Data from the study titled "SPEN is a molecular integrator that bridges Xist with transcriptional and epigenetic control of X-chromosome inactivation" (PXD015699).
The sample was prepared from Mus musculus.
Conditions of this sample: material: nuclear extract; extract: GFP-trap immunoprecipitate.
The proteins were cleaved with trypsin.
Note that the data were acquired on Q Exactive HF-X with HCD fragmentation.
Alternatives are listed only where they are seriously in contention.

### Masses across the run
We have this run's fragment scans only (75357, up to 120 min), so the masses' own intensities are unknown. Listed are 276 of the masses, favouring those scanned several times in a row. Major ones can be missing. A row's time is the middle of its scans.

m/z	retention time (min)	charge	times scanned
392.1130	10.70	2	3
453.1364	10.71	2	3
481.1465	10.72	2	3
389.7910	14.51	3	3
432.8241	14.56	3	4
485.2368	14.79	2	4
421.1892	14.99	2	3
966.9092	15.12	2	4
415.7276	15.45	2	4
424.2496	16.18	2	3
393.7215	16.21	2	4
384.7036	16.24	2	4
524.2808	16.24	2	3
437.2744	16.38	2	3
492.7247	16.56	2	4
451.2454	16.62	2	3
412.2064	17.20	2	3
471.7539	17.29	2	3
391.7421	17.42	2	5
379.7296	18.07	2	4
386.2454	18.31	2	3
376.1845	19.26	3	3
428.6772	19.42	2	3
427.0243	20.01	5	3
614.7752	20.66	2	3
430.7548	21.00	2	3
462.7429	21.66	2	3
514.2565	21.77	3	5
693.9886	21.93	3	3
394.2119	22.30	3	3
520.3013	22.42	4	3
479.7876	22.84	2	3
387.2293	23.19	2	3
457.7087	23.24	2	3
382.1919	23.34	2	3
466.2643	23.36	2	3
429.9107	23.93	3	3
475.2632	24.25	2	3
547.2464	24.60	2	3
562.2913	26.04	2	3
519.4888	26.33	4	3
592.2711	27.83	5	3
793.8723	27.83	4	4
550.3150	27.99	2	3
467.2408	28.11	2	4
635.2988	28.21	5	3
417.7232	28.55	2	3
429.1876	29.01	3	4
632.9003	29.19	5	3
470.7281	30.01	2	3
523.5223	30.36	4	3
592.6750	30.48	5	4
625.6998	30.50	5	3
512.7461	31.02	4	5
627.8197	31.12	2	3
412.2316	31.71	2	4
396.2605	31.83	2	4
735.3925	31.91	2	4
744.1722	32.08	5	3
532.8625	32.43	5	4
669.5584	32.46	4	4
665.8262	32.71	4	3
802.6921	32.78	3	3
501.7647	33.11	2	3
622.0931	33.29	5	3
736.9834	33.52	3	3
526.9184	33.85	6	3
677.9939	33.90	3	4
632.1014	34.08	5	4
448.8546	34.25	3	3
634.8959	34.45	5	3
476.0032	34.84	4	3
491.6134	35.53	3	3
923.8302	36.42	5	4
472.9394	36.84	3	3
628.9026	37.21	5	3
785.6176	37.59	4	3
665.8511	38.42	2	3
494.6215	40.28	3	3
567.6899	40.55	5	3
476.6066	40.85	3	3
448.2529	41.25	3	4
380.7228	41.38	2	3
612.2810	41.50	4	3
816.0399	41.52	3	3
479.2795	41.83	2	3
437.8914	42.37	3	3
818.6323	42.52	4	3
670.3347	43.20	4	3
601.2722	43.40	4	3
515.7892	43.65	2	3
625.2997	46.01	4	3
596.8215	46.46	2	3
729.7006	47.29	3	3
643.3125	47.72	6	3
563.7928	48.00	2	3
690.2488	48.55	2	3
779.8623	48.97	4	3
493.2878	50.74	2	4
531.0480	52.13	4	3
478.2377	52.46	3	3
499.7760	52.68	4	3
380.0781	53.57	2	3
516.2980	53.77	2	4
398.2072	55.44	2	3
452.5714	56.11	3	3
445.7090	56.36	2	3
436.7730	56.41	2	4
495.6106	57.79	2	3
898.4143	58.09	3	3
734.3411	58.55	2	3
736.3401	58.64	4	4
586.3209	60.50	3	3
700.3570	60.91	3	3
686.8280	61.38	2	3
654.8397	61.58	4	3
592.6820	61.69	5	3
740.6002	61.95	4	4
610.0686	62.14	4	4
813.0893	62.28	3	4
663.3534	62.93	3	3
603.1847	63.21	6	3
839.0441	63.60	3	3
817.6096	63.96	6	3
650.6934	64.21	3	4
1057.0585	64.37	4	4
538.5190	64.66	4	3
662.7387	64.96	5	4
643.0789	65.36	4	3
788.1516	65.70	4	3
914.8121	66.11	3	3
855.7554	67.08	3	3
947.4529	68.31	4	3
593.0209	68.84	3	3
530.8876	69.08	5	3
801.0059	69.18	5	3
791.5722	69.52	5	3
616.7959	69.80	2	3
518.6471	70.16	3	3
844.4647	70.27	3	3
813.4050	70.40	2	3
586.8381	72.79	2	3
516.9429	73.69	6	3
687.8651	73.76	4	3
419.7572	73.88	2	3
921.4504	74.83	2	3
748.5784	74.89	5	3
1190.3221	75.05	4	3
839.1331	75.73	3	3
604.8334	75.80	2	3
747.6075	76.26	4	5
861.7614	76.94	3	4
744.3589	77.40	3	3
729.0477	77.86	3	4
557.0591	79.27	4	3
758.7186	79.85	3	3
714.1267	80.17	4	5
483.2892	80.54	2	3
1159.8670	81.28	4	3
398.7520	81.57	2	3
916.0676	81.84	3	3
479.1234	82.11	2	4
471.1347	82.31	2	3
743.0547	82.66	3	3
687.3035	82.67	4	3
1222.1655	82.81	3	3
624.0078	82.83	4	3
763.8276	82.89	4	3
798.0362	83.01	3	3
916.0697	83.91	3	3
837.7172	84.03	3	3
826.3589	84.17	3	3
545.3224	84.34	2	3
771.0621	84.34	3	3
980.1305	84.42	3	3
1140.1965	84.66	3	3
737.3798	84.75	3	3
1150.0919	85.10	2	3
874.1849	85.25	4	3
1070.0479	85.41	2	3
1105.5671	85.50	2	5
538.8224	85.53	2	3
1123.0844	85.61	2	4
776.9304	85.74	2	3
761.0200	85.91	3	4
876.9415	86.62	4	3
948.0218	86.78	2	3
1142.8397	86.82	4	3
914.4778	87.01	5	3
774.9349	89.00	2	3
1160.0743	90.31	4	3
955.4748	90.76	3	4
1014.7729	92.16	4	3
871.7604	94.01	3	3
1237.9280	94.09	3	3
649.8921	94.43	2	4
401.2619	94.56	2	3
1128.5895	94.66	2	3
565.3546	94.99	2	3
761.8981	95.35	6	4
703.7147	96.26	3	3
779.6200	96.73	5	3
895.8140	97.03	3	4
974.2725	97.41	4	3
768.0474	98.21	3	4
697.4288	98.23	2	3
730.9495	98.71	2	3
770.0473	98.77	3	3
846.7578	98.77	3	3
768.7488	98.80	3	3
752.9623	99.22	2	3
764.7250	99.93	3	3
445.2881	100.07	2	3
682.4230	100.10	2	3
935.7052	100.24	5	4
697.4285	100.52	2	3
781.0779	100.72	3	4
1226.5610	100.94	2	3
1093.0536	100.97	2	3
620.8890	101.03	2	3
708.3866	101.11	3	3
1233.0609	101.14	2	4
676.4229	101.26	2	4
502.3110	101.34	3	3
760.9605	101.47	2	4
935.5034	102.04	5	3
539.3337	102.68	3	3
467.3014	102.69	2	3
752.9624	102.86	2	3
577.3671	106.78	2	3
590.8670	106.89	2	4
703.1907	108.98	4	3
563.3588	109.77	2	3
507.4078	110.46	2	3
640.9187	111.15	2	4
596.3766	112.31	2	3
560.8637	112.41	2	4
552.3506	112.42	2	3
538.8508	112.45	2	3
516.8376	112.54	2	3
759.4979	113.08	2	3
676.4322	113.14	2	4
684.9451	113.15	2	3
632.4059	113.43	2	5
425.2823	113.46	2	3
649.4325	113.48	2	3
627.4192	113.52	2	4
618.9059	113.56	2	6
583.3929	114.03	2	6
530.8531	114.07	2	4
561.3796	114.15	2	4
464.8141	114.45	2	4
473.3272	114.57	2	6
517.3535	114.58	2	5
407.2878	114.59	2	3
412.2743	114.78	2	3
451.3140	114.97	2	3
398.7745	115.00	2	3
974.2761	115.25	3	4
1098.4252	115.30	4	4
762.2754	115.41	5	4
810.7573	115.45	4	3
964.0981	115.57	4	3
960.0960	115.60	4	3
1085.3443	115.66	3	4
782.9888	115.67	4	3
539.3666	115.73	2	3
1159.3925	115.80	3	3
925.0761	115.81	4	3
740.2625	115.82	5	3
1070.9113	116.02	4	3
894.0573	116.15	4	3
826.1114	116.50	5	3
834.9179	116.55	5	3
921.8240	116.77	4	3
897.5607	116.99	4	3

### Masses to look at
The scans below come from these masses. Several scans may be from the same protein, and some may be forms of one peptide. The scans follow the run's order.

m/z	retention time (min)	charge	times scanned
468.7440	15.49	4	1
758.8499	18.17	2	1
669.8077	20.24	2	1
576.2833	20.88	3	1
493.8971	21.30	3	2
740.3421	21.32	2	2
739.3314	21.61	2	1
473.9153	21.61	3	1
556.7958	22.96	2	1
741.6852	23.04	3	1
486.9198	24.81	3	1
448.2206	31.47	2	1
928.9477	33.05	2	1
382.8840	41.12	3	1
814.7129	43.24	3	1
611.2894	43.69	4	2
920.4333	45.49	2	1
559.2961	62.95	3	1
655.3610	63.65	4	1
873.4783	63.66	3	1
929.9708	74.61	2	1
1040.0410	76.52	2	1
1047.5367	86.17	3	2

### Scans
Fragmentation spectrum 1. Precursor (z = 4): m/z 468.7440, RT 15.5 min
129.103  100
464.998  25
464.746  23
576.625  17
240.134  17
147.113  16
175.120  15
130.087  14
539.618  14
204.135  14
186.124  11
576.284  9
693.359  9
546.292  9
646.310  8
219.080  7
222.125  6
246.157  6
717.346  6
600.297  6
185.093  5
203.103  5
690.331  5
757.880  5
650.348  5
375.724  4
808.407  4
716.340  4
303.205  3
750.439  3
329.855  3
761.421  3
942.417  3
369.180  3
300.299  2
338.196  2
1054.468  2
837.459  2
Peptide: KQTENARPSGEKENVGK [very likely, 90%]
From: LIM domain and actin-binding protein 1 (Lima1, Q9ERG0)
Peak identities:
129.103  100 = y1-H2O
464.998  25 = none
464.746  23 = none
576.625  17 = none
240.134  17 = b2-NH3
147.113  16 = y1
175.120  15 = none
130.087  14 = y1-NH3
539.618  14 = none
204.135  14 = y2
186.124  11 = y2-H2O
576.284  9 = none
693.359  9 = y13++
546.292  9 = y5
646.310  8 = none
219.080  7 = none
222.125  6 = none
246.157  6 = none
717.346  6 = none
600.297  6 = none
185.093  5 = none
203.103  5 = none
690.331  5 = none
757.880  5 = y14++
650.348  5 = none
375.724  4 = none
808.407  4 = y15++
716.340  4 = none
303.205  3 = y3
750.439  3 = none
329.855  3 = none
761.421  3 = none
942.417  3 = none
369.180  3 = none
300.299  2 = none
338.196  2 = none
1054.468  2 = none
837.459  2 = none

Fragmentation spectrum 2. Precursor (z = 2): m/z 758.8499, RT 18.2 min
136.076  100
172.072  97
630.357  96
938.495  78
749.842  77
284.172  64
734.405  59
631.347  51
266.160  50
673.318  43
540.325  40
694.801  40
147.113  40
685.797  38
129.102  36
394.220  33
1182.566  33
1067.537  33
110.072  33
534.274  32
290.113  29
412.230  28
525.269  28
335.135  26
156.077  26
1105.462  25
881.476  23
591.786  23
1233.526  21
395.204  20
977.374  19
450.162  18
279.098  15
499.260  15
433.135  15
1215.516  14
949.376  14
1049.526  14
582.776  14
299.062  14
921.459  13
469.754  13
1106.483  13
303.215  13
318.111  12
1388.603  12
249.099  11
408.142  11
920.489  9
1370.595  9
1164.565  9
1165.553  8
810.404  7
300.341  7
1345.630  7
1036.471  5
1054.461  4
Peptide: GNYDEGFGHKQHK [near certain, 99%]
From: LIM domain and actin-binding protein 1 (Lima1, Q9ERG0) (or a close relative)
Peak identities:
136.076  100 = immonium Y
172.072  97 = b2
630.357  96 = none
938.495  78 = y8
749.842  77 = precursor-H2O++
284.172  64 = y2
734.405  59 = y6
631.347  51 = none
266.160  50 = y2-H2O
673.318  43 = y11++
540.325  40 = y4
694.801  40 = none
147.113  40 = y1
685.797  38 = b12++
129.102  36 = y1-H2O
394.220  33 = y3-H2O
1182.566  33 = y10
1067.537  33 = y9
110.072  33 = immonium H
534.274  32 = y9++
290.113  29 = none
412.230  28 = y3
525.269  28 = y9-H2O++
335.135  26 = b3
156.077  26 = none
1105.462  25 = b10
881.476  23 = y7
591.786  23 = y10++
1233.526  21 = b11
395.204  20 = y3-NH3
977.374  19 = b9
450.162  18 = b4
279.098  15 = YD internal
499.260  15 = none
433.135  15 = b4-NH3
1215.516  14 = b11-H2O
949.376  14 = a9
1049.526  14 = y9-H2O
582.776  14 = y10-H2O++
299.062  14 = none
921.459  13 = none
469.754  13 = y8++
1106.483  13 = none
303.215  13 = none
318.111  12 = b3-NH3
1388.603  12 = none
249.099  11 = none
408.142  11 = YDE internal
920.489  9 = none
1370.595  9 = b12
1164.565  9 = none
1165.553  8 = none
810.404  7 = none
300.341  7 = none
1345.630  7 = y11
1036.471  5 = none
1054.461  4 = none

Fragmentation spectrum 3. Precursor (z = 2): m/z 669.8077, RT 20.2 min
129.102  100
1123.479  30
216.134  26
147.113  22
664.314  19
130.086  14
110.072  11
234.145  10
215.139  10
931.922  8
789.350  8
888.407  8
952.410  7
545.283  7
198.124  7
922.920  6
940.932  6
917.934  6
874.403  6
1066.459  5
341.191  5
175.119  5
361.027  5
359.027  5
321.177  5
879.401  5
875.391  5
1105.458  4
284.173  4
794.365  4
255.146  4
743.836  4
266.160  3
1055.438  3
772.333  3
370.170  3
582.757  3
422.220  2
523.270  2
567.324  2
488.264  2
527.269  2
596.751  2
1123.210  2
Peptide: SKGNYDEGFGHK [near certain, 99%]
From: LIM domain and actin-binding protein 1 (Lima1, Q9ERG0) (or a close relative)
Peak identities:
129.102  100 = y1-H2O
1123.479  30 = y10
216.134  26 = b2
147.113  22 = y1
664.314  19 = none
130.086  14 = y1-NH3
110.072  11 = immonium H
234.145  10 = none
215.139  10 = none
931.922  8 = none
789.350  8 = y7
888.407  8 = none
952.410  7 = y8
545.283  7 = y5
198.124  7 = b2-H2O
922.920  6 = none
940.932  6 = none
917.934  6 = none
874.403  6 = none
1066.459  5 = y9
341.191  5 = y3
175.119  5 = none
361.027  5 = none
359.027  5 = none
321.177  5 = none
879.401  5 = none
875.391  5 = none
1105.458  4 = y10-H2O
284.173  4 = y2
794.365  4 = none
255.146  4 = b3-H2O
743.836  4 = none
266.160  3 = y2-H2O
1055.438  3 = b10
772.333  3 = y7-NH3
370.170  3 = b4-NH3
582.757  3 = none
422.220  2 = none
523.270  2 = none
567.324  2 = none
488.264  2 = y4
527.269  2 = none
596.751  2 = b11++
1123.210  2 = none

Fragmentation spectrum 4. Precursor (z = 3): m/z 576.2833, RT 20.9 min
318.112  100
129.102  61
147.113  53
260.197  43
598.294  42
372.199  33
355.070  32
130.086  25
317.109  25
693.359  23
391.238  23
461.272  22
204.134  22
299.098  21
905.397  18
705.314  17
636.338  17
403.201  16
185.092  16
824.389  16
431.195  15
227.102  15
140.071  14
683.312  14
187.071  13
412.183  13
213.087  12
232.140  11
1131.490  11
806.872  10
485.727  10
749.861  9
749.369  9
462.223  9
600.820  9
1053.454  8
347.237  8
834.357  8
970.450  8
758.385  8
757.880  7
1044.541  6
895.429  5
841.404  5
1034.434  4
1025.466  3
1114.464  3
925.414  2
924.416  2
Compared with scan 1, this peptide measures about 145.12 Da lighter. The peaks in common include that scan's y1, y2, y13++ and y14++.
Peptide: [-17.0265]-QTENARPSGEKENVGK [near certain, 99%]
From: LIM domain and actin-binding protein 1 (Lima1, Q9ERG0)
Peak identities:
318.112  100 = none
129.102  61 = y1-H2O
147.113  53 = y1
260.197  43 = none
598.294  42 = none
372.199  33 = none
355.070  32 = none
130.086  25 = y1-NH3
317.109  25 = none
693.359  23 = y13++
391.238  23 = none
461.272  22 = none
204.134  22 = y2
299.098  21 = none
905.397  18 = none
705.314  17 = none
636.338  17 = y12++
403.201  16 = none
185.092  16 = a2
824.389  16 = none
431.195  15 = none
227.102  15 = none
140.071  14 = none
683.312  14 = b6
187.071  13 = none
412.183  13 = none
213.087  12 = b2
232.140  11 = none
1131.490  11 = none
806.872  10 = none
485.727  10 = none
749.861  9 = none
749.369  9 = y14-NH3++
462.223  9 = none
600.820  9 = y11++
1053.454  8 = b10
347.237  8 = none
834.357  8 = none
970.450  8 = none
758.385  8 = y14++ iso1
757.880  7 = y14++
1044.541  6 = none
895.429  5 = none
841.404  5 = none
1034.434  4 = none
1025.466  3 = a10
1114.464  3 = none
925.414  2 = b9 iso1
924.416  2 = b9

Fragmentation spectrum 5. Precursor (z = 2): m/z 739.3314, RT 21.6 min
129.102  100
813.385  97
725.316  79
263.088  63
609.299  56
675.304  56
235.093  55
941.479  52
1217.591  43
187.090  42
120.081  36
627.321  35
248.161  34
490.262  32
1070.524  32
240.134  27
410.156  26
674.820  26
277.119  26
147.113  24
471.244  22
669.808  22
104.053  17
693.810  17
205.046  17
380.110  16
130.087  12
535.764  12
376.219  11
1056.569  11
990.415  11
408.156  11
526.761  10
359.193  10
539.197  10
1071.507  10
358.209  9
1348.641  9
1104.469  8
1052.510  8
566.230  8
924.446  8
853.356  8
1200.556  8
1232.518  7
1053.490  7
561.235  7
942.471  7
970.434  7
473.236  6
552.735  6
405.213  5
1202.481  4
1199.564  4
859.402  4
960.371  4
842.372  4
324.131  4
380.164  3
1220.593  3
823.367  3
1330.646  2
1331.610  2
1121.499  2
Peptide: no peptide assigned

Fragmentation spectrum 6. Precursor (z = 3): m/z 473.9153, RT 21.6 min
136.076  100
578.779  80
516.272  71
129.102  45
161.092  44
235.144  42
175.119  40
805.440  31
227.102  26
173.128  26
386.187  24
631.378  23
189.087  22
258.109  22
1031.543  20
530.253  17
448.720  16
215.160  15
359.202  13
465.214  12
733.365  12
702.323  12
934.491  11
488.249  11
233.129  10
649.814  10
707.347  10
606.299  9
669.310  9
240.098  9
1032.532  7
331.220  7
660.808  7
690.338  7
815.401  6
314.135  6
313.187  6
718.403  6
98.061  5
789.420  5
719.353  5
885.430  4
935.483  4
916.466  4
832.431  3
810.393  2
Peptide: TSSLPESSPSKTAK [very likely, 90%]
From: LIM domain and actin-binding protein 1 (Lima1, Q9ERG0)
Peak identities:
136.076  100 = none
578.779  80 = none
516.272  71 = y10++
129.102  45 = y1-H2O
161.092  44 = a2
235.144  42 = none
175.119  40 = none
805.440  31 = y8
227.102  26 = none
173.128  26 = none
386.187  24 = none
631.378  23 = y6
189.087  22 = b2
258.109  22 = b3-H2O
1031.543  20 = y10
530.253  17 = none
448.720  16 = none
215.160  15 = none
359.202  13 = none
465.214  12 = none
733.365  12 = none
702.323  12 = b7
934.491  11 = y9
488.249  11 = none
233.129  10 = none
649.814  10 = none
707.347  10 = none
606.299  9 = none
669.310  9 = none
240.098  9 = none
1032.532  7 = none
331.220  7 = none
660.808  7 = none
690.338  7 = none
815.401  6 = none
314.135  6 = PES internal
313.187  6 = PSK internal
718.403  6 = y7
98.061  5 = none
789.420  5 = none
719.353  5 = none
885.430  4 = none
935.483  4 = none
916.466  4 = y9-H2O
832.431  3 = none
810.393  2 = none

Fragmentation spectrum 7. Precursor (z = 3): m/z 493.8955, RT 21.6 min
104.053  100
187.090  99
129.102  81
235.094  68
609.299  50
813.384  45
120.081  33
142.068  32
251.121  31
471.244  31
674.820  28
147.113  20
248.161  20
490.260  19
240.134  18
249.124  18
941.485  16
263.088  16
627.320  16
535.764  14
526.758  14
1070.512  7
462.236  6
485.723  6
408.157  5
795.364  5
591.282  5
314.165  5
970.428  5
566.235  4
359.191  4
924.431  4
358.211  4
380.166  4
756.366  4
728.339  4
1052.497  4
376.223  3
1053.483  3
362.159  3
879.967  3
Peptide: MMFEKGEHNQTK [near certain, 99%]
From: LIM domain and actin-binding protein 1 (Lima1, Q9ERG0)
Peak identities:
104.053  100 = immonium M
187.090  99 = none
129.102  81 = y1-H2O
235.094  68 = a2
609.299  50 = y10++
813.384  45 = y7
120.081  33 = immonium F
142.068  32 = none
251.121  31 = none
471.244  31 = y8++
674.820  28 = y11++
147.113  20 = y1
248.161  20 = y2
490.260  19 = y4
240.134  18 = none
249.124  18 = none
941.485  16 = y8
263.088  16 = b2
627.320  16 = y5
535.764  14 = y9++
526.758  14 = y9-H2O++
1070.512  7 = y9
462.236  6 = y8-H2O++
485.723  6 = none
408.157  5 = MFE internal
795.364  5 = none
591.282  5 = none
314.165  5 = y5++
970.428  5 = none
566.235  4 = none
359.191  4 = y3-NH3
924.431  4 = none
358.211  4 = y3-H2O
380.166  4 = HNQ internal
756.366  4 = y6
728.339  4 = none
1052.497  4 = none
376.223  3 = y3
1053.483  3 = none
362.159  3 = none
879.967  3 = none

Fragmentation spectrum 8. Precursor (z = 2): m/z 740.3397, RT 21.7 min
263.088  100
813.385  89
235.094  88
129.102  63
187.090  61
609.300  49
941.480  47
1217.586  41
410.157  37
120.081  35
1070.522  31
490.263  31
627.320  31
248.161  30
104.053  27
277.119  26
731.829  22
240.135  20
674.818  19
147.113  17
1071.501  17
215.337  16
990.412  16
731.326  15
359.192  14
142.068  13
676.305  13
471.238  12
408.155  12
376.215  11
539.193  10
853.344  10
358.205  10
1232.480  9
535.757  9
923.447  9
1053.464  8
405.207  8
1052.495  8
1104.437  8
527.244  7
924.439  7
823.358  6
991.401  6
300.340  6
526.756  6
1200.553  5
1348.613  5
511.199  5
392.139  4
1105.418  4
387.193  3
The same neutral mass as scan 7, in a different charge state and at about the same time. Recurring here: that scan's y5, y7, y8, y8++, y9, y9++, y10++ and y11++.
Peptide: MMFEKGEHNQTK [near certain, 99%]
From: LIM domain and actin-binding protein 1 (Lima1, Q9ERG0)
Peak identities:
263.088  100 = b2
813.385  89 = y7
235.094  88 = a2
129.102  63 = y1-H2O
187.090  61 = none
609.300  49 = y10++
941.480  47 = y8
1217.586  41 = y10
410.157  37 = b3
120.081  35 = immonium F
1070.522  31 = y9
490.263  31 = y4
627.320  31 = y5
248.161  30 = y2
104.053  27 = immonium M
277.119  26 = FE internal
731.829  22 = precursor-NH3++
240.135  20 = none
674.818  19 = y11++
147.113  17 = y1
1071.501  17 = none
215.337  16 = none
990.412  16 = b8
731.326  15 = precursor-H2O++
359.192  14 = y3-NH3
142.068  13 = none
676.305  13 = none
471.238  12 = y8++
408.155  12 = MFE internal
376.215  11 = y3
539.193  10 = b4
853.344  10 = b7
358.205  10 = y3-H2O
1232.480  9 = none
535.757  9 = y9++
923.447  9 = none
1053.464  8 = none
405.207  8 = none
1052.495  8 = y9-H2O
1104.437  8 = none
527.244  7 = y9-NH3++
924.439  7 = y8-NH3
823.358  6 = none
991.401  6 = none
300.340  6 = none
526.756  6 = y9-H2O++
1200.553  5 = y10-NH3
1348.613  5 = y11
511.199  5 = none
392.139  4 = b3-H2O
1105.418  4 = none
387.193  3 = none

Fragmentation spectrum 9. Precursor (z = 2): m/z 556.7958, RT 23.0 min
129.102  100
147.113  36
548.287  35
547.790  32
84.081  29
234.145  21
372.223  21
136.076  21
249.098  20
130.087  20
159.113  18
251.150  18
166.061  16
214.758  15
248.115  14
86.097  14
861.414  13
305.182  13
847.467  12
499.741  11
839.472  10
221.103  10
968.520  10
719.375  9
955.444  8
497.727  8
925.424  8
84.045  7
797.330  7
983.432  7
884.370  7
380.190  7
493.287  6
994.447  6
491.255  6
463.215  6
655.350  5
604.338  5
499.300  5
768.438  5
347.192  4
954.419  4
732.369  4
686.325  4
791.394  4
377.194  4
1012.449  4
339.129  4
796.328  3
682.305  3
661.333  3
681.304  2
Peptide: QHKDLWASK [near certain, 99%]
From: LIM domain and actin-binding protein 1 (Lima1, Q9ERG0)
Peak identities:
129.102  100 = y1-H2O
147.113  36 = y1
548.287  35 = precursor-NH3++
547.790  32 = precursor-H2O++
84.081  29 = immonium K-NH3
234.145  21 = y2
372.223  21 = none
136.076  21 = none
249.098  20 = b2-NH3
130.087  20 = y1-NH3
159.113  18 = none
251.150  18 = none
166.061  16 = none
214.758  15 = none
248.115  14 = b2-H2O
86.097  14 = immonium L/I
861.414  13 = none
305.182  13 = y3
847.467  12 = y7
499.741  11 = none
839.472  10 = none
221.103  10 = none
968.520  10 = none
719.375  9 = y6
955.444  8 = none
497.727  8 = none
925.424  8 = none
84.045  7 = immonium Q-NH3
797.330  7 = none
983.432  7 = none
884.370  7 = none
380.190  7 = none
493.287  6 = none
994.447  6 = none
491.255  6 = none
463.215  6 = none
655.350  5 = none
604.338  5 = y5
499.300  5 = none
768.438  5 = none
347.192  4 = none
954.419  4 = none
732.369  4 = none
686.325  4 = none
791.394  4 = none
377.194  4 = b3-NH3
1012.449  4 = none
339.129  4 = none
796.328  3 = none
682.305  3 = none
661.333  3 = none
681.304  2 = none

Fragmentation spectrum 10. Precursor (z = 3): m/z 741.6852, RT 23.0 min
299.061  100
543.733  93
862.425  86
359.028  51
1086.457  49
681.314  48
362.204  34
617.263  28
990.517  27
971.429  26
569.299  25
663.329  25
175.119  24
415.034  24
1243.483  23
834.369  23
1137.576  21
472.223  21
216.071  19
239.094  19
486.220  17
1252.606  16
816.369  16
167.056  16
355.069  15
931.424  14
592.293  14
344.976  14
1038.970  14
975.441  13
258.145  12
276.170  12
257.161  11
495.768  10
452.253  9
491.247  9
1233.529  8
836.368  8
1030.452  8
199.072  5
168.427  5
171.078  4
Peptide: YPRSENSHDFKAQATESQK [near certain, 99%]
From: LIM domain and actin-binding protein 1 (Lima1, Q9ERG0)
Peak identities:
299.061  100 = none
543.733  93 = b9++
862.425  86 = y8
359.028  51 = none
1086.457  49 = b9
681.314  48 = b11++
362.204  34 = y3
617.263  28 = b10++
990.517  27 = y9
971.429  26 = b8
569.299  25 = y10++
663.329  25 = y6
175.119  24 = none
415.034  24 = none
1243.483  23 = none
834.369  23 = b7
1137.576  21 = y10
472.223  21 = none
216.071  19 = none
239.094  19 = none
486.220  17 = b8++
1252.606  16 = y11
816.369  16 = b14++
167.056  16 = none
355.069  15 = none
931.424  14 = b16++
592.293  14 = y5
344.976  14 = none
1038.970  14 = b18++
975.441  13 = none
258.145  12 = y2-NH3
276.170  12 = FK internal
257.161  11 = y2-H2O
495.768  10 = y9++
452.253  9 = none
491.247  9 = y4
1233.529  8 = b10
836.368  8 = none
1030.452  8 = b18-NH3++
199.072  5 = none
168.427  5 = none
171.078  4 = none

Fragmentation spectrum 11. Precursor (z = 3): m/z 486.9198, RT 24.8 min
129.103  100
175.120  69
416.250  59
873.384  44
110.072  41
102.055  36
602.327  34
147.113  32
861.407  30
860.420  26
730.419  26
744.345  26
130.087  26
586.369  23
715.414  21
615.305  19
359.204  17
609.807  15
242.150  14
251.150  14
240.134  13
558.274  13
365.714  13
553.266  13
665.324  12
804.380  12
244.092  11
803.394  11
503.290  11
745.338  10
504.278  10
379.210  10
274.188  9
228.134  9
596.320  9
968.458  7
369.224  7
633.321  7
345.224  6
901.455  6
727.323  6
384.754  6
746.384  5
Peptide: SRWQGEEVPRSK [very likely, 90%]
From: LIM domain and actin-binding protein 1 (Lima1, Q9ERG0)
Peak identities:
129.103  100 = y1-H2O
175.120  69 = none
416.250  59 = none
873.384  44 = b7
110.072  41 = none
102.055  36 = immonium E
602.327  34 = none
147.113  32 = y1
861.407  30 = none
860.420  26 = none
730.419  26 = none
744.345  26 = b6
130.087  26 = y1-NH3
586.369  23 = y5
715.414  21 = y6
615.305  19 = b5
359.204  17 = none
609.807  15 = none
242.150  14 = none
251.150  14 = none
240.134  13 = none
558.274  13 = b4
365.714  13 = none
553.266  13 = none
665.324  12 = none
804.380  12 = none
244.092  11 = none
803.394  11 = none
503.290  11 = none
745.338  10 = none
504.278  10 = none
379.210  10 = none
274.188  9 = none
228.134  9 = none
596.320  9 = none
968.458  7 = none
369.224  7 = none
633.321  7 = none
345.224  6 = none
901.455  6 = none
727.323  6 = b6-NH3
384.754  6 = none
746.384  5 = none

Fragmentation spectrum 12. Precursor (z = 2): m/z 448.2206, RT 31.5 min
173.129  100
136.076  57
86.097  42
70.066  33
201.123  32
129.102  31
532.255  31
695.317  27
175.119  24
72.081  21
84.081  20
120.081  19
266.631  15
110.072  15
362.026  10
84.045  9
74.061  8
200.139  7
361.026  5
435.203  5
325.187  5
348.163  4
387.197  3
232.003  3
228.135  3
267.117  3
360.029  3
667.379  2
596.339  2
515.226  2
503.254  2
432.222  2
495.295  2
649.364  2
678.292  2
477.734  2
Peptide: TVYPMER [very likely, 90%]
From: LIM domain and actin-binding protein 1 (Lima1, Q9ERG0) (or a close relative)
Peak identities:
173.129  100 = a2
136.076  57 = immonium Y
86.097  42 = none
70.066  33 = immonium P
201.123  32 = b2
129.102  31 = none
532.255  31 = y4
695.317  27 = y5
175.119  24 = y1
72.081  21 = immonium V
84.081  20 = none
120.081  19 = none
266.631  15 = y4++
110.072  15 = none
362.026  10 = none
84.045  9 = immonium E-H2O
74.061  8 = a1
200.139  7 = none
361.026  5 = none
435.203  5 = y3
325.187  5 = none
348.163  4 = y5++
387.197  3 = none
232.003  3 = none
228.135  3 = none
267.117  3 = none
360.029  3 = none
667.379  2 = none
596.339  2 = none
515.226  2 = y4-NH3
503.254  2 = none
432.222  2 = none
495.295  2 = none
649.364  2 = none
678.292  2 = y5-NH3
477.734  2 = none

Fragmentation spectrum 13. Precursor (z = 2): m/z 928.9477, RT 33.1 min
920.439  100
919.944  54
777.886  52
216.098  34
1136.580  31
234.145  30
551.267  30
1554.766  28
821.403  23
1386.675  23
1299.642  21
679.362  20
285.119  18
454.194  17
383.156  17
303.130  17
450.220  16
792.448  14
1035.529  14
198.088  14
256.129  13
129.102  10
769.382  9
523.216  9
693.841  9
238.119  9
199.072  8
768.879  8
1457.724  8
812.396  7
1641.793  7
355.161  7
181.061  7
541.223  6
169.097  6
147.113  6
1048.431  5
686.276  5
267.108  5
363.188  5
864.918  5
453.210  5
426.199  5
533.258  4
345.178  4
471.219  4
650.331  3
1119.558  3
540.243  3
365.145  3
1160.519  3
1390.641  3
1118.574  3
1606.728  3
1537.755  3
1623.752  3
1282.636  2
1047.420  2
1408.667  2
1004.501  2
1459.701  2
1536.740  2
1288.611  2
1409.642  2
Peptide: QSSPASYTNELKTSESK [near certain, 99%]
From: LIM domain and actin-binding protein 1 (Lima1, Q9ERG0)
Peak identities:
920.439  100 = precursor-NH3++
919.944  54 = precursor-H2O++
777.886  52 = y14++
216.098  34 = b2
1136.580  31 = y10
234.145  30 = y2
551.267  30 = y5
1554.766  28 = y14
821.403  23 = y15++
1386.675  23 = y12
1299.642  21 = y11
679.362  20 = y6
285.119  18 = b3-H2O
454.194  17 = b5-NH3
383.156  17 = b4-NH3
303.130  17 = b3
450.220  16 = y4
792.448  14 = y7
1035.529  14 = y9
198.088  14 = b2-H2O
256.129  13 = SPA internal
129.102  10 = y1-H2O
769.382  9 = y14-H2O++ iso1
523.216  9 = none
693.841  9 = y12++
238.119  9 = SPA-H2O internal
199.072  8 = b2-NH3
768.879  8 = y14-H2O++
1457.724  8 = y13
812.396  7 = y15-H2O++
1641.793  7 = y15
355.161  7 = none
181.061  7 = none
541.223  6 = b6-NH3
169.097  6 = PA internal
147.113  6 = y1
1048.431  5 = b10-NH3
686.276  5 = none
267.108  5 = none
363.188  5 = y3
864.918  5 = y16++
453.210  5 = b5-H2O
426.199  5 = none
533.258  4 = y5-H2O
345.178  4 = y3-H2O
471.219  4 = b5
650.331  3 = y11++
1119.558  3 = y10-NH3
540.243  3 = b6-H2O
365.145  3 = none
1160.519  3 = b11-H2O
1390.641  3 = b13-NH3
1118.574  3 = y10-H2O
1606.728  3 = b15-NH3
1537.755  3 = none
1623.752  3 = b15
1282.636  2 = none
1047.420  2 = none
1408.667  2 = none
1004.501  2 = none
1459.701  2 = none
1536.740  2 = none
1288.611  2 = b12-H2O
1409.642  2 = none

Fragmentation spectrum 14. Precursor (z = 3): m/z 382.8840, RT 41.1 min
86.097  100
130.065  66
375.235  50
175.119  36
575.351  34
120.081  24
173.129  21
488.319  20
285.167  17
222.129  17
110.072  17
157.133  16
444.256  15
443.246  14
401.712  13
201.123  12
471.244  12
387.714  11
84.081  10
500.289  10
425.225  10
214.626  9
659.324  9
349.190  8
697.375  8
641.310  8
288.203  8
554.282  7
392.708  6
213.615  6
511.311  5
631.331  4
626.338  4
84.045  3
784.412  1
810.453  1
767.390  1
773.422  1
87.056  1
Peptide: RQWTSLSLR [near certain, 99%]
From: LIM domain and actin-binding protein 1 (Lima1, Q9ERG0)
Peak identities:
86.097  100 = immonium L/I
130.065  66 = none
375.235  50 = y3
175.119  36 = y1
575.351  34 = y5
120.081  24 = none
173.129  21 = SL-CO internal
488.319  20 = y4
285.167  17 = b2
222.129  17 = none
110.072  17 = none
157.133  16 = none
444.256  15 = none
443.246  14 = none
401.712  13 = none
201.123  12 = SL internal
471.244  12 = b3
387.714  11 = none
84.081  10 = none
500.289  10 = none
425.225  10 = none
214.626  9 = none
659.324  9 = b5
349.190  8 = none
697.375  8 = none
641.310  8 = b5-H2O
288.203  8 = y2
554.282  7 = b4-H2O
392.708  6 = none
213.615  6 = none
511.311  5 = none
631.331  4 = a5
626.338  4 = none
84.045  3 = immonium Q-NH3
784.412  1 = none
810.453  1 = none
767.390  1 = none
773.422  1 = none
87.056  1 = none

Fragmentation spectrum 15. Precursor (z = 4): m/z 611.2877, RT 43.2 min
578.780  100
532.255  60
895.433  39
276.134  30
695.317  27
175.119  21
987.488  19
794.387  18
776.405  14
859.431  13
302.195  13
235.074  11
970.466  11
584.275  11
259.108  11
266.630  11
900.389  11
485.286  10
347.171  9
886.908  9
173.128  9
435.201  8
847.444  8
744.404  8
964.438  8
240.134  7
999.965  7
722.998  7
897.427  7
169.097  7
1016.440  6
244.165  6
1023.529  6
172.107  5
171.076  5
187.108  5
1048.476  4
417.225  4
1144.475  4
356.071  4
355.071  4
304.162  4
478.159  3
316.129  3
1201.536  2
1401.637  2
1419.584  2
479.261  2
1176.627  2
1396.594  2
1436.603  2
Peptide: FQAP[+15.9949]AKESCVE[-18.0106]CQKTVYPMER [toss-up, 40%]
From: LIM domain and actin-binding protein 1 (Lima1, Q9ERG0), if the peptide is right
Peak identities:
578.780  100 = none
532.255  60 = y4
895.433  39 = y7
276.134  30 = b2
695.317  27 = y5
175.119  21 = y1
987.488  19 = none
794.387  18 = y6
776.405  14 = none
859.431  13 = none
302.195  13 = none
235.074  11 = none
970.466  11 = none
584.275  11 = none
259.108  11 = b2-NH3
266.630  11 = y4++
900.389  11 = none
485.286  10 = none
347.171  9 = b3
886.908  9 = none
173.128  9 = none
435.201  8 = y3
847.444  8 = none
744.404  8 = none
964.438  8 = none
240.134  7 = none
999.965  7 = none
722.998  7 = y19+++
897.427  7 = none
169.097  7 = none
1016.440  6 = none
244.165  6 = none
1023.529  6 = y8
172.107  5 = none
171.076  5 = none
187.108  5 = none
1048.476  4 = y18++
417.225  4 = none
1144.475  4 = none
356.071  4 = none
355.071  4 = none
304.162  4 = y2
478.159  3 = none
316.129  3 = none
1201.536  2 = none
1401.637  2 = none
1419.584  2 = none
479.261  2 = none
1176.627  2 = none
1396.594  2 = none
1436.603  2 = none

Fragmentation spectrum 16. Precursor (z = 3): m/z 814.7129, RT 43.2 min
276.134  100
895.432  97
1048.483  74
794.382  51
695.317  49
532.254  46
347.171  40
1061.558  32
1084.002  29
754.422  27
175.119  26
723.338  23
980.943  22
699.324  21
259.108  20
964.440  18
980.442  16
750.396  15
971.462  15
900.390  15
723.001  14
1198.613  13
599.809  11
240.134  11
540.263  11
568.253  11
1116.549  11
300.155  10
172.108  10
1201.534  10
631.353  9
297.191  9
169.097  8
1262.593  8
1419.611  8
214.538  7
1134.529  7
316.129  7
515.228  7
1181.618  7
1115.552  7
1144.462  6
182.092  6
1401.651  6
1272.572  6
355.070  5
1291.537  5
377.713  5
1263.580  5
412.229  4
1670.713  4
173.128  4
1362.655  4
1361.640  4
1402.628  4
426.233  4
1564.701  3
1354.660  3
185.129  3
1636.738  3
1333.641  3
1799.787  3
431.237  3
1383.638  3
Peptide: FQAP[+15.9949]AKES[-18.0106]CVECQKTVYPMER [toss-up, 40%]
From: LIM domain and actin-binding protein 1 (Lima1, Q9ERG0), if the peptide is right
Peak identities:
276.134  100 = b2
895.432  97 = y7
1048.483  74 = y18++
794.382  51 = y6
695.317  49 = y5
532.254  46 = y4
347.171  40 = b3
1061.558  32 = none
1084.002  29 = y19++
754.422  27 = none
175.119  26 = y1
723.338  23 = y19+++ iso1
980.943  22 = none
699.324  21 = y18+++
259.108  20 = b2-NH3
964.440  18 = none
980.442  16 = none
750.396  15 = none
971.462  15 = none
900.390  15 = none
723.001  14 = y19+++
1198.613  13 = none
599.809  11 = none
240.134  11 = none
540.263  11 = none
568.253  11 = none
1116.549  11 = none
300.155  10 = none
172.108  10 = none
1201.534  10 = none
631.353  9 = none
297.191  9 = none
169.097  8 = none
1262.593  8 = none
1419.611  8 = b13
214.538  7 = none
1134.529  7 = none
316.129  7 = none
515.228  7 = y4-NH3
1181.618  7 = none
1115.552  7 = none
1144.462  6 = none
182.092  6 = none
1401.651  6 = none
1272.572  6 = none
355.070  5 = none
1291.537  5 = b12
377.713  5 = none
1263.580  5 = none
412.229  4 = none
1670.713  4 = none
173.128  4 = none
1362.655  4 = none
1361.640  4 = none
1402.628  4 = none
426.233  4 = none
1564.701  3 = none
1354.660  3 = none
185.129  3 = none
1636.738  3 = y14-H2O
1333.641  3 = none
1799.787  3 = none
431.237  3 = none
1383.638  3 = y11

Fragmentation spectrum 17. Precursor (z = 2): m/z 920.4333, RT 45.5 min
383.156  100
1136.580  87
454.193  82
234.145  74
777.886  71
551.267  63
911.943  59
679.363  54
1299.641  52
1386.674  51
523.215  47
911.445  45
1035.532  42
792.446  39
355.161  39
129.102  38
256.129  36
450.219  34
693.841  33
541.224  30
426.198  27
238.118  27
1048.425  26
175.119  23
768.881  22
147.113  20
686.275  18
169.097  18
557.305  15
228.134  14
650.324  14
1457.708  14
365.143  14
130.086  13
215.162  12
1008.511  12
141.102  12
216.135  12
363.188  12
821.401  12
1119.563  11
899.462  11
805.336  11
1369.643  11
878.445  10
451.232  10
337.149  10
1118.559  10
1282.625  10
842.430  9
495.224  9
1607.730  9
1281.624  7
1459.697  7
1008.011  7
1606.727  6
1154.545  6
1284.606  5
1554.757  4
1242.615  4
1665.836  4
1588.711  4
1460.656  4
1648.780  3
Compared with scan 13, the neutral mass is about 17.03 Da lighter. The peaks in common include scan 13's y11, y11++, y12, y12++, y13, y14, y14++ and y15++. Shifted by that mass: scan 13's b5 to 454.19, b15 to 1606.73.
Peptide: [-17.0265]-QSSPASYTNELKTSESK [near certain, 99%]
From: LIM domain and actin-binding protein 1 (Lima1, Q9ERG0)
Peak identities:
383.156  100 = b4
1136.580  87 = y10
454.193  82 = b5
234.145  74 = y2
777.886  71 = y14++
551.267  63 = y5
911.943  59 = none
679.363  54 = y6
1299.641  52 = y11
1386.674  51 = y12
523.215  47 = b6-H2O
911.445  45 = none
1035.532  42 = y9
792.446  39 = y7
355.161  39 = a4
129.102  38 = y1-H2O
256.129  36 = SPA internal
450.219  34 = y4
693.841  33 = y12++
541.224  30 = b6
426.198  27 = a5
238.118  27 = SPA-H2O internal
1048.425  26 = b10
175.119  23 = none
768.881  22 = y14-H2O++
147.113  20 = y1
686.275  18 = b7-H2O
169.097  18 = PA internal
557.305  15 = none
228.134  14 = none
650.324  14 = y11++
1457.708  14 = y13
365.143  14 = b4-H2O
130.086  13 = y1-NH3
215.162  12 = none
1008.511  12 = none
141.102  12 = PA-CO internal
216.135  12 = y2-H2O
363.188  12 = y3
821.401  12 = y15++
1119.563  11 = y10-H2O iso1
899.462  11 = none
805.336  11 = b8
1369.643  11 = y12-NH3
878.445  10 = none
451.232  10 = none
337.149  10 = none
1118.559  10 = y10-H2O
1282.625  10 = y11-NH3
842.430  9 = none
495.224  9 = none
1607.730  9 = b15 iso1
1281.624  7 = y11-H2O
1459.697  7 = none
1008.011  7 = none
1606.727  6 = b15
1154.545  6 = none
1284.606  5 = none
1554.757  4 = y14
1242.615  4 = none
1665.836  4 = none
1588.711  4 = b15-H2O
1460.656  4 = b14-NH3
1648.780  3 = none

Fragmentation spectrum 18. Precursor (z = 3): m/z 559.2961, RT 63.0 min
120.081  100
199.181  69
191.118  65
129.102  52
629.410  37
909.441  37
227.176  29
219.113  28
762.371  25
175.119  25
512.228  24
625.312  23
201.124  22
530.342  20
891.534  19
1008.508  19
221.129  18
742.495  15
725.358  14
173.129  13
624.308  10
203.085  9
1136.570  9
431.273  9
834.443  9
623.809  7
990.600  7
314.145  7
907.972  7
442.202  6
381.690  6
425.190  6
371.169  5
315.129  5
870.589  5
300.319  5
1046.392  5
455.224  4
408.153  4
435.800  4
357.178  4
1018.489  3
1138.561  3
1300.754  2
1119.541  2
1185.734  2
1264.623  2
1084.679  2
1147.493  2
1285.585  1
Peptide: LLANQQVFHISCFR [near certain, 99%]
From: LIM domain and actin-binding protein 1 (Lima1, Q9ERG0)
Peak identities:
120.081  100 = immonium F
199.181  69 = a2
191.118  65 = none
129.102  52 = none
629.410  37 = none
909.441  37 = y7
227.176  29 = b2
219.113  28 = none
762.371  25 = y6
175.119  25 = y1
512.228  24 = y4
625.312  23 = y5
201.124  22 = IS internal
530.342  20 = none
891.534  19 = none
1008.508  19 = y8
221.129  18 = none
742.495  15 = none
725.358  14 = y12++
173.129  13 = IS-CO internal
624.308  10 = y10-NH3++
203.085  9 = none
1136.570  9 = y9
431.273  9 = none
834.443  9 = none
623.809  7 = y10-H2O++
990.600  7 = none
314.145  7 = ANQ internal
907.972  7 = none
442.202  6 = ANQQ internal
381.690  6 = y6++
425.190  6 = none
371.169  5 = NQQ internal
315.129  5 = none
870.589  5 = none
300.319  5 = none
1046.392  5 = none
455.224  4 = y7++
408.153  4 = none
435.800  4 = none
357.178  4 = none
1018.489  3 = none
1138.561  3 = none
1300.754  2 = none
1119.541  2 = y9-NH3
1185.734  2 = none
1264.623  2 = y10
1084.679  2 = none
1147.493  2 = none
1285.585  1 = none

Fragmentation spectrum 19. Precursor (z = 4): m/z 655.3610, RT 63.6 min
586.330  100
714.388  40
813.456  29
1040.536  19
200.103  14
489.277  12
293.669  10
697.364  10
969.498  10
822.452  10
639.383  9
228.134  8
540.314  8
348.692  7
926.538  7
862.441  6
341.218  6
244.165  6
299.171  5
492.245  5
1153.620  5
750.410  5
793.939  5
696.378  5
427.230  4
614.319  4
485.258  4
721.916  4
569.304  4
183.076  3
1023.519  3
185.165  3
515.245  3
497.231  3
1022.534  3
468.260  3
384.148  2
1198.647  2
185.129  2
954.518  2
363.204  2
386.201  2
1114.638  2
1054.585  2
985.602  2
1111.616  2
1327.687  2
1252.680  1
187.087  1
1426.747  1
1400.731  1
Peptide: IAWPPPAELGGSGSALEEGIKVSKPK [very likely, 90%]
From: LIM domain and actin-binding protein 1 (Lima1, Q9ERG0)
Peak identities:
586.330  100 = y18+++
714.388  40 = none
813.456  29 = none
1040.536  19 = none
200.103  14 = none
489.277  12 = none
293.669  10 = none
697.364  10 = none
969.498  10 = none
822.452  10 = y17++
639.383  9 = none
228.134  8 = LGG internal
540.314  8 = none
348.692  7 = none
926.538  7 = none
862.441  6 = b8
341.218  6 = none
244.165  6 = y2
299.171  5 = none
492.245  5 = PPPAE internal
1153.620  5 = none
750.410  5 = none
793.939  5 = y16++
696.378  5 = none
427.230  4 = none
614.319  4 = none
485.258  4 = none
721.916  4 = y14++
569.304  4 = none
183.076  3 = none
1023.519  3 = none
185.165  3 = none
515.245  3 = none
497.231  3 = none
1022.534  3 = none
468.260  3 = b4
384.148  2 = none
1198.647  2 = none
185.129  2 = b2
954.518  2 = none
363.204  2 = PPPA internal
386.201  2 = none
1114.638  2 = y10
1054.585  2 = none
985.602  2 = y9
1111.616  2 = none
1327.687  2 = none
1252.680  1 = none
187.087  1 = none
1426.747  1 = none
1400.731  1 = none

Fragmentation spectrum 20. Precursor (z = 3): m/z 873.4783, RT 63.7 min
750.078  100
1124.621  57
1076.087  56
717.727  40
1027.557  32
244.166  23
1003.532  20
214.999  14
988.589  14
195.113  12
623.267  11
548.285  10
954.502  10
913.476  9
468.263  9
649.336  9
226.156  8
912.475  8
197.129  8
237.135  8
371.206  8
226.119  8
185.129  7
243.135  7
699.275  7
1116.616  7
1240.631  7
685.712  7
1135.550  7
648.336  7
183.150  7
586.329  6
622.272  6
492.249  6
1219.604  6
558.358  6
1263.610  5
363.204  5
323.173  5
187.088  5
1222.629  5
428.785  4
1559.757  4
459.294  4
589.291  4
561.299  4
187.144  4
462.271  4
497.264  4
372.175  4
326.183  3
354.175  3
The same neutral mass as scan 19, at another charge and at about the same time. Shared peaks include that scan's b2, b4 and y2.
Peptide: IAWPPPAELGGSGSALEEGIKVSKPK [very likely, 90%]
From: LIM domain and actin-binding protein 1 (Lima1, Q9ERG0)
Peak identities:
750.078  100 = y23+++
1124.621  57 = y23++
1076.087  56 = y22++
717.727  40 = none
1027.557  32 = y21++
244.166  23 = y2
1003.532  20 = none
214.999  14 = none
988.589  14 = none
195.113  12 = none
623.267  11 = none
548.285  10 = none
954.502  10 = none
913.476  9 = none
468.263  9 = b4
649.336  9 = none
226.156  8 = y2-H2O
912.475  8 = none
197.129  8 = none
237.135  8 = none
371.206  8 = b3
226.119  8 = none
185.129  7 = b2
243.135  7 = none
699.275  7 = none
1116.616  7 = none
1240.631  7 = none
685.712  7 = none
1135.550  7 = none
648.336  7 = none
183.150  7 = none
586.329  6 = none
622.272  6 = none
492.249  6 = PPPAE internal
1219.604  6 = none
558.358  6 = y5
1263.610  5 = none
363.204  5 = PPPA internal
323.173  5 = none
187.088  5 = none
1222.629  5 = none
428.785  4 = y8++
1559.757  4 = none
459.294  4 = y4
589.291  4 = none
561.299  4 = none
187.144  4 = none
462.271  4 = none
497.264  4 = none
372.175  4 = LEE internal
326.183  3 = none
354.175  3 = none

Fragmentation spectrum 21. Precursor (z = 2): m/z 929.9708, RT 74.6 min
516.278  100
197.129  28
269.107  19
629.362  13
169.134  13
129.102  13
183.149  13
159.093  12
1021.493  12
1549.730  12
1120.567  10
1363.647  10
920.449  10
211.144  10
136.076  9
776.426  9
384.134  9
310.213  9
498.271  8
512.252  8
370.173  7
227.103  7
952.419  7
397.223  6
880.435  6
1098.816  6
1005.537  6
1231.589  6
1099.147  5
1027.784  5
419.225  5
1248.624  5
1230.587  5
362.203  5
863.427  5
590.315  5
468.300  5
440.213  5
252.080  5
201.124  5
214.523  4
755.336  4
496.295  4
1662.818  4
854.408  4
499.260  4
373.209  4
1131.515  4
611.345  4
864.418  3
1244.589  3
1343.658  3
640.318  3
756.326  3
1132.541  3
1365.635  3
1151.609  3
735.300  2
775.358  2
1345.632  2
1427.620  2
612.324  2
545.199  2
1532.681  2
Peptide: VPIWDQDTQFLPGSQK [near certain, 99%]
From: WD repeat-containing protein 74 (Wdr74, Q8VCG3)
Peak identities:
516.278  100 = y5
197.129  28 = b2
269.107  19 = none
629.362  13 = y6
169.134  13 = a2
129.102  13 = y1-H2O
183.149  13 = PI-CO internal
159.093  12 = immonium W
1021.493  12 = none
1549.730  12 = y13
1120.567  10 = y10
1363.647  10 = y12
920.449  10 = none
211.144  10 = PI internal
136.076  9 = none
776.426  9 = y7
384.134  9 = none
310.213  9 = b3
498.271  8 = y5-H2O
512.252  8 = PIWD internal
370.173  7 = PGSQ internal
227.103  7 = none
952.419  7 = none
397.223  6 = PIW internal
880.435  6 = y15++
1098.816  6 = none
1005.537  6 = y9
1231.589  6 = y11-NH3
1099.147  5 = none
1027.784  5 = none
419.225  5 = y4
1248.624  5 = y11
1230.587  5 = b10
362.203  5 = y3
863.427  5 = none
590.315  5 = none
468.300  5 = a4
440.213  5 = none
252.080  5 = none
201.124  5 = none
214.523  4 = none
755.336  4 = PIWDQD internal
496.295  4 = b4
1662.818  4 = y14
854.408  4 = b7
499.260  4 = y5-NH3
373.209  4 = none
1131.515  4 = none
611.345  4 = y6-H2O
864.418  3 = none
1244.589  3 = none
1343.658  3 = b11
640.318  3 = none
756.326  3 = none
1132.541  3 = none
1365.635  3 = none
1151.609  3 = none
735.300  2 = none
775.358  2 = y13++
1345.632  2 = y12-H2O
1427.620  2 = none
612.324  2 = none
545.199  2 = WDQD internal
1532.681  2 = y13-NH3

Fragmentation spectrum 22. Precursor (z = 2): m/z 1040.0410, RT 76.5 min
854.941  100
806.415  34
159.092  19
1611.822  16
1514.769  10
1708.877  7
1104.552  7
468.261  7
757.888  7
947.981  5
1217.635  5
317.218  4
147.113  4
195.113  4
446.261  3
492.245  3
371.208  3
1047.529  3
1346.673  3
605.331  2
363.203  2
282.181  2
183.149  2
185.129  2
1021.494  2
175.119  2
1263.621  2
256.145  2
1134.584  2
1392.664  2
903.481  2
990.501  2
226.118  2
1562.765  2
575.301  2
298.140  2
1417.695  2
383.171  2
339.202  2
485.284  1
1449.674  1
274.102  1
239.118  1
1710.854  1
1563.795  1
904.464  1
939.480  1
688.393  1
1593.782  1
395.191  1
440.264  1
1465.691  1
Relative to scan 20, this peptide measures about 539.35 Da lighter. The peaks in common include that scan's b2, b3 and b4. Moved by the same mass, divided by the ion's charge: that scan's y21++ to 757.89 (y16++ here), y22++ to 806.42 (y17++ here), y23++ to 854.94 (y18++ here).
Peptide: IAWPPPAELGGSGSALEEGIK [near certain, 99%]
From: LIM domain and actin-binding protein 1 (Lima1, Q9ERG0)
Peak identities:
854.941  100 = y18++
806.415  34 = y17++
159.092  19 = immonium W
1611.822  16 = y17
1514.769  10 = y16
1708.877  7 = y18
1104.552  7 = y12
468.261  7 = b4
757.888  7 = y16++
947.981  5 = y19++
1217.635  5 = y13
317.218  4 = y3
147.113  4 = y1
195.113  4 = PP internal
446.261  3 = y4
492.245  3 = PPPAE internal
371.208  3 = b3
1047.529  3 = y11
1346.673  3 = y14
605.331  2 = PPPAEL internal
363.203  2 = PPPA internal
282.181  2 = none
183.149  2 = none
185.129  2 = b2
1021.494  2 = none
175.119  2 = none
1263.621  2 = none
256.145  2 = none
1134.584  2 = none
1392.664  2 = none
903.481  2 = y9
990.501  2 = y10
226.118  2 = none
1562.765  2 = none
575.301  2 = y5
298.140  2 = PAE internal
1417.695  2 = none
383.171  2 = none
339.202  2 = none
485.284  1 = none
1449.674  1 = none
274.102  1 = none
239.118  1 = none
1710.854  1 = none
1563.795  1 = none
904.464  1 = none
939.480  1 = none
688.393  1 = y6
1593.782  1 = none
395.191  1 = PPAE internal
440.264  1 = a4
1465.691  1 = none

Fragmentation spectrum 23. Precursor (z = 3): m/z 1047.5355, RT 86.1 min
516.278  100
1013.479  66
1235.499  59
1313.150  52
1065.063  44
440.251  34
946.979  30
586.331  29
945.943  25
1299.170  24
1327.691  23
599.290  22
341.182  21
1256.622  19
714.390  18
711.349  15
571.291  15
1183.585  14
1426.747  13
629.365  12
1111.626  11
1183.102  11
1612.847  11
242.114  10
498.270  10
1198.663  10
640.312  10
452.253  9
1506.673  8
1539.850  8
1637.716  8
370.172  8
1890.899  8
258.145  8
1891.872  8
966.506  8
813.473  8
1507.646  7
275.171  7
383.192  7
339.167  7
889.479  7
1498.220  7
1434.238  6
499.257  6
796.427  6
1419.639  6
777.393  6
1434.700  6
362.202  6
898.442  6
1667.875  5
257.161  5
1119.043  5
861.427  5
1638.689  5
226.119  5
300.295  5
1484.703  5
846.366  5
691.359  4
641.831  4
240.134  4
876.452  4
Against scan 21, the neutral mass is about 1281.66 Da heavier. The peaks in common include scan 21's y3, y5 and y6.
Peptide: NVRNDWLDLRVPIWDQDTQFLPGSQK [near certain, 99%]
From: WD repeat-containing protein 74 (Wdr74, Q8VCG3)
Peak identities:
516.278  100 = y5
1013.479  66 = b8
1235.499  59 = none
1313.150  52 = b21++
1065.063  44 = none
440.251  34 = none
946.979  30 = b15++
586.331  29 = none
945.943  25 = none
1299.170  24 = none
1327.691  23 = none
599.290  22 = b5
341.182  21 = none
1256.622  19 = b20++
714.390  18 = none
711.349  15 = none
571.291  15 = a5
1183.585  14 = none
1426.747  13 = none
629.365  12 = y6
1111.626  11 = none
1183.102  11 = b19++
1612.847  11 = none
242.114  10 = PGS internal
498.270  10 = y5-H2O
1198.663  10 = none
640.312  10 = PIWDQ internal
452.253  9 = none
1506.673  8 = none
1539.850  8 = none
1637.716  8 = none
370.172  8 = PGSQ internal
1890.899  8 = none
258.145  8 = y2-NH3
1891.872  8 = none
966.506  8 = none
813.473  8 = none
1507.646  7 = none
275.171  7 = y2
383.192  7 = none
339.167  7 = none
889.479  7 = b14++
1498.220  7 = none
1434.238  6 = none
499.257  6 = y5-NH3
796.427  6 = b13++
1419.639  6 = none
777.393  6 = none
1434.700  6 = none
362.202  6 = y3
898.442  6 = b7
1667.875  5 = none
257.161  5 = y2-H2O
1119.043  5 = b18++
861.427  5 = none
1638.689  5 = none
226.119  5 = none
300.295  5 = none
1484.703  5 = none
846.366  5 = none
691.359  4 = b11++
641.831  4 = b10++
240.134  4 = none
876.452  4 = none

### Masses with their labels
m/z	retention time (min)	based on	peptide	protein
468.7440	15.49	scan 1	KQTENARPSGEKENVGK	Lima1
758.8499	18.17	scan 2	GNYDEGFGHKQHK	Lima1 (or a close relative)
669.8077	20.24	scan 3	SKGNYDEGFGHK	Lima1 (or a close relative)
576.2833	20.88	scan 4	[-17.0265]-QTENARPSGEKENVGK	Lima1
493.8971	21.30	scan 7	MMFEKGEHNQTK	Lima1
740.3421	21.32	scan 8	MMFEKGEHNQTK	Lima1
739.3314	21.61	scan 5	unknown	-
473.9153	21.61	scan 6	TSSLPESSPSKTAK	Lima1
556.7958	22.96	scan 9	QHKDLWASK	Lima1
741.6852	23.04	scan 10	YPRSENSHDFKAQATESQK	Lima1
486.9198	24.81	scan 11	SRWQGEEVPRSK	Lima1
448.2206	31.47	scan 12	TVYPMER	Lima1 (or a close relative)
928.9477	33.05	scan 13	QSSPASYTNELKTSESK	Lima1
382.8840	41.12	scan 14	RQWTSLSLR	Lima1
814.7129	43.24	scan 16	FQAP[+15.9949]AKES[-18.0106]CVECQKTVYPMER (only a guess)	Lima1, if the peptide is right
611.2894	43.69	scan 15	FQAP[+15.9949]AKESCVE[-18.0106]CQKTVYPMER (only a guess)	Lima1, if the peptide is right
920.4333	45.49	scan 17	[-17.0265]-QSSPASYTNELKTSESK	Lima1
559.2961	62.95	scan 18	LLANQQVFHISCFR	Lima1
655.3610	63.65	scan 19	IAWPPPAELGGSGSALEEGIKVSKPK	Lima1
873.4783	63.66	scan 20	IAWPPPAELGGSGSALEEGIKVSKPK	Lima1
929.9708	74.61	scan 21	VPIWDQDTQFLPGSQK	Wdr74
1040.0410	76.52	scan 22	IAWPPPAELGGSGSALEEGIK	Lima1
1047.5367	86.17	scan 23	NVRNDWLDLRVPIWDQDTQFLPGSQK	Wdr74

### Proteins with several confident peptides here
- Scans 1, 2, 3, 4, 6, 7, 8, 9, 10, 11, 12, 13, 14, 17, 18, 19, 20 and 22: 15 peptides of LIM domain and actin-binding protein 1 (Lima1, Q9ERG0). These scans cover residues 9-17, 142-160, 199-210, 281-297, 365-378, 394-414, 446-466, 528-553 and 633-661 of its 753 residues. 3 of the peptides could also come from a close relative. Scans 15 and 16 may belong here too.
- Scans 21 and 23: 2 peptides of WD repeat-containing protein 74 (Wdr74, Q8VCG3). These scans cover residues 172-197 of its 384 residues.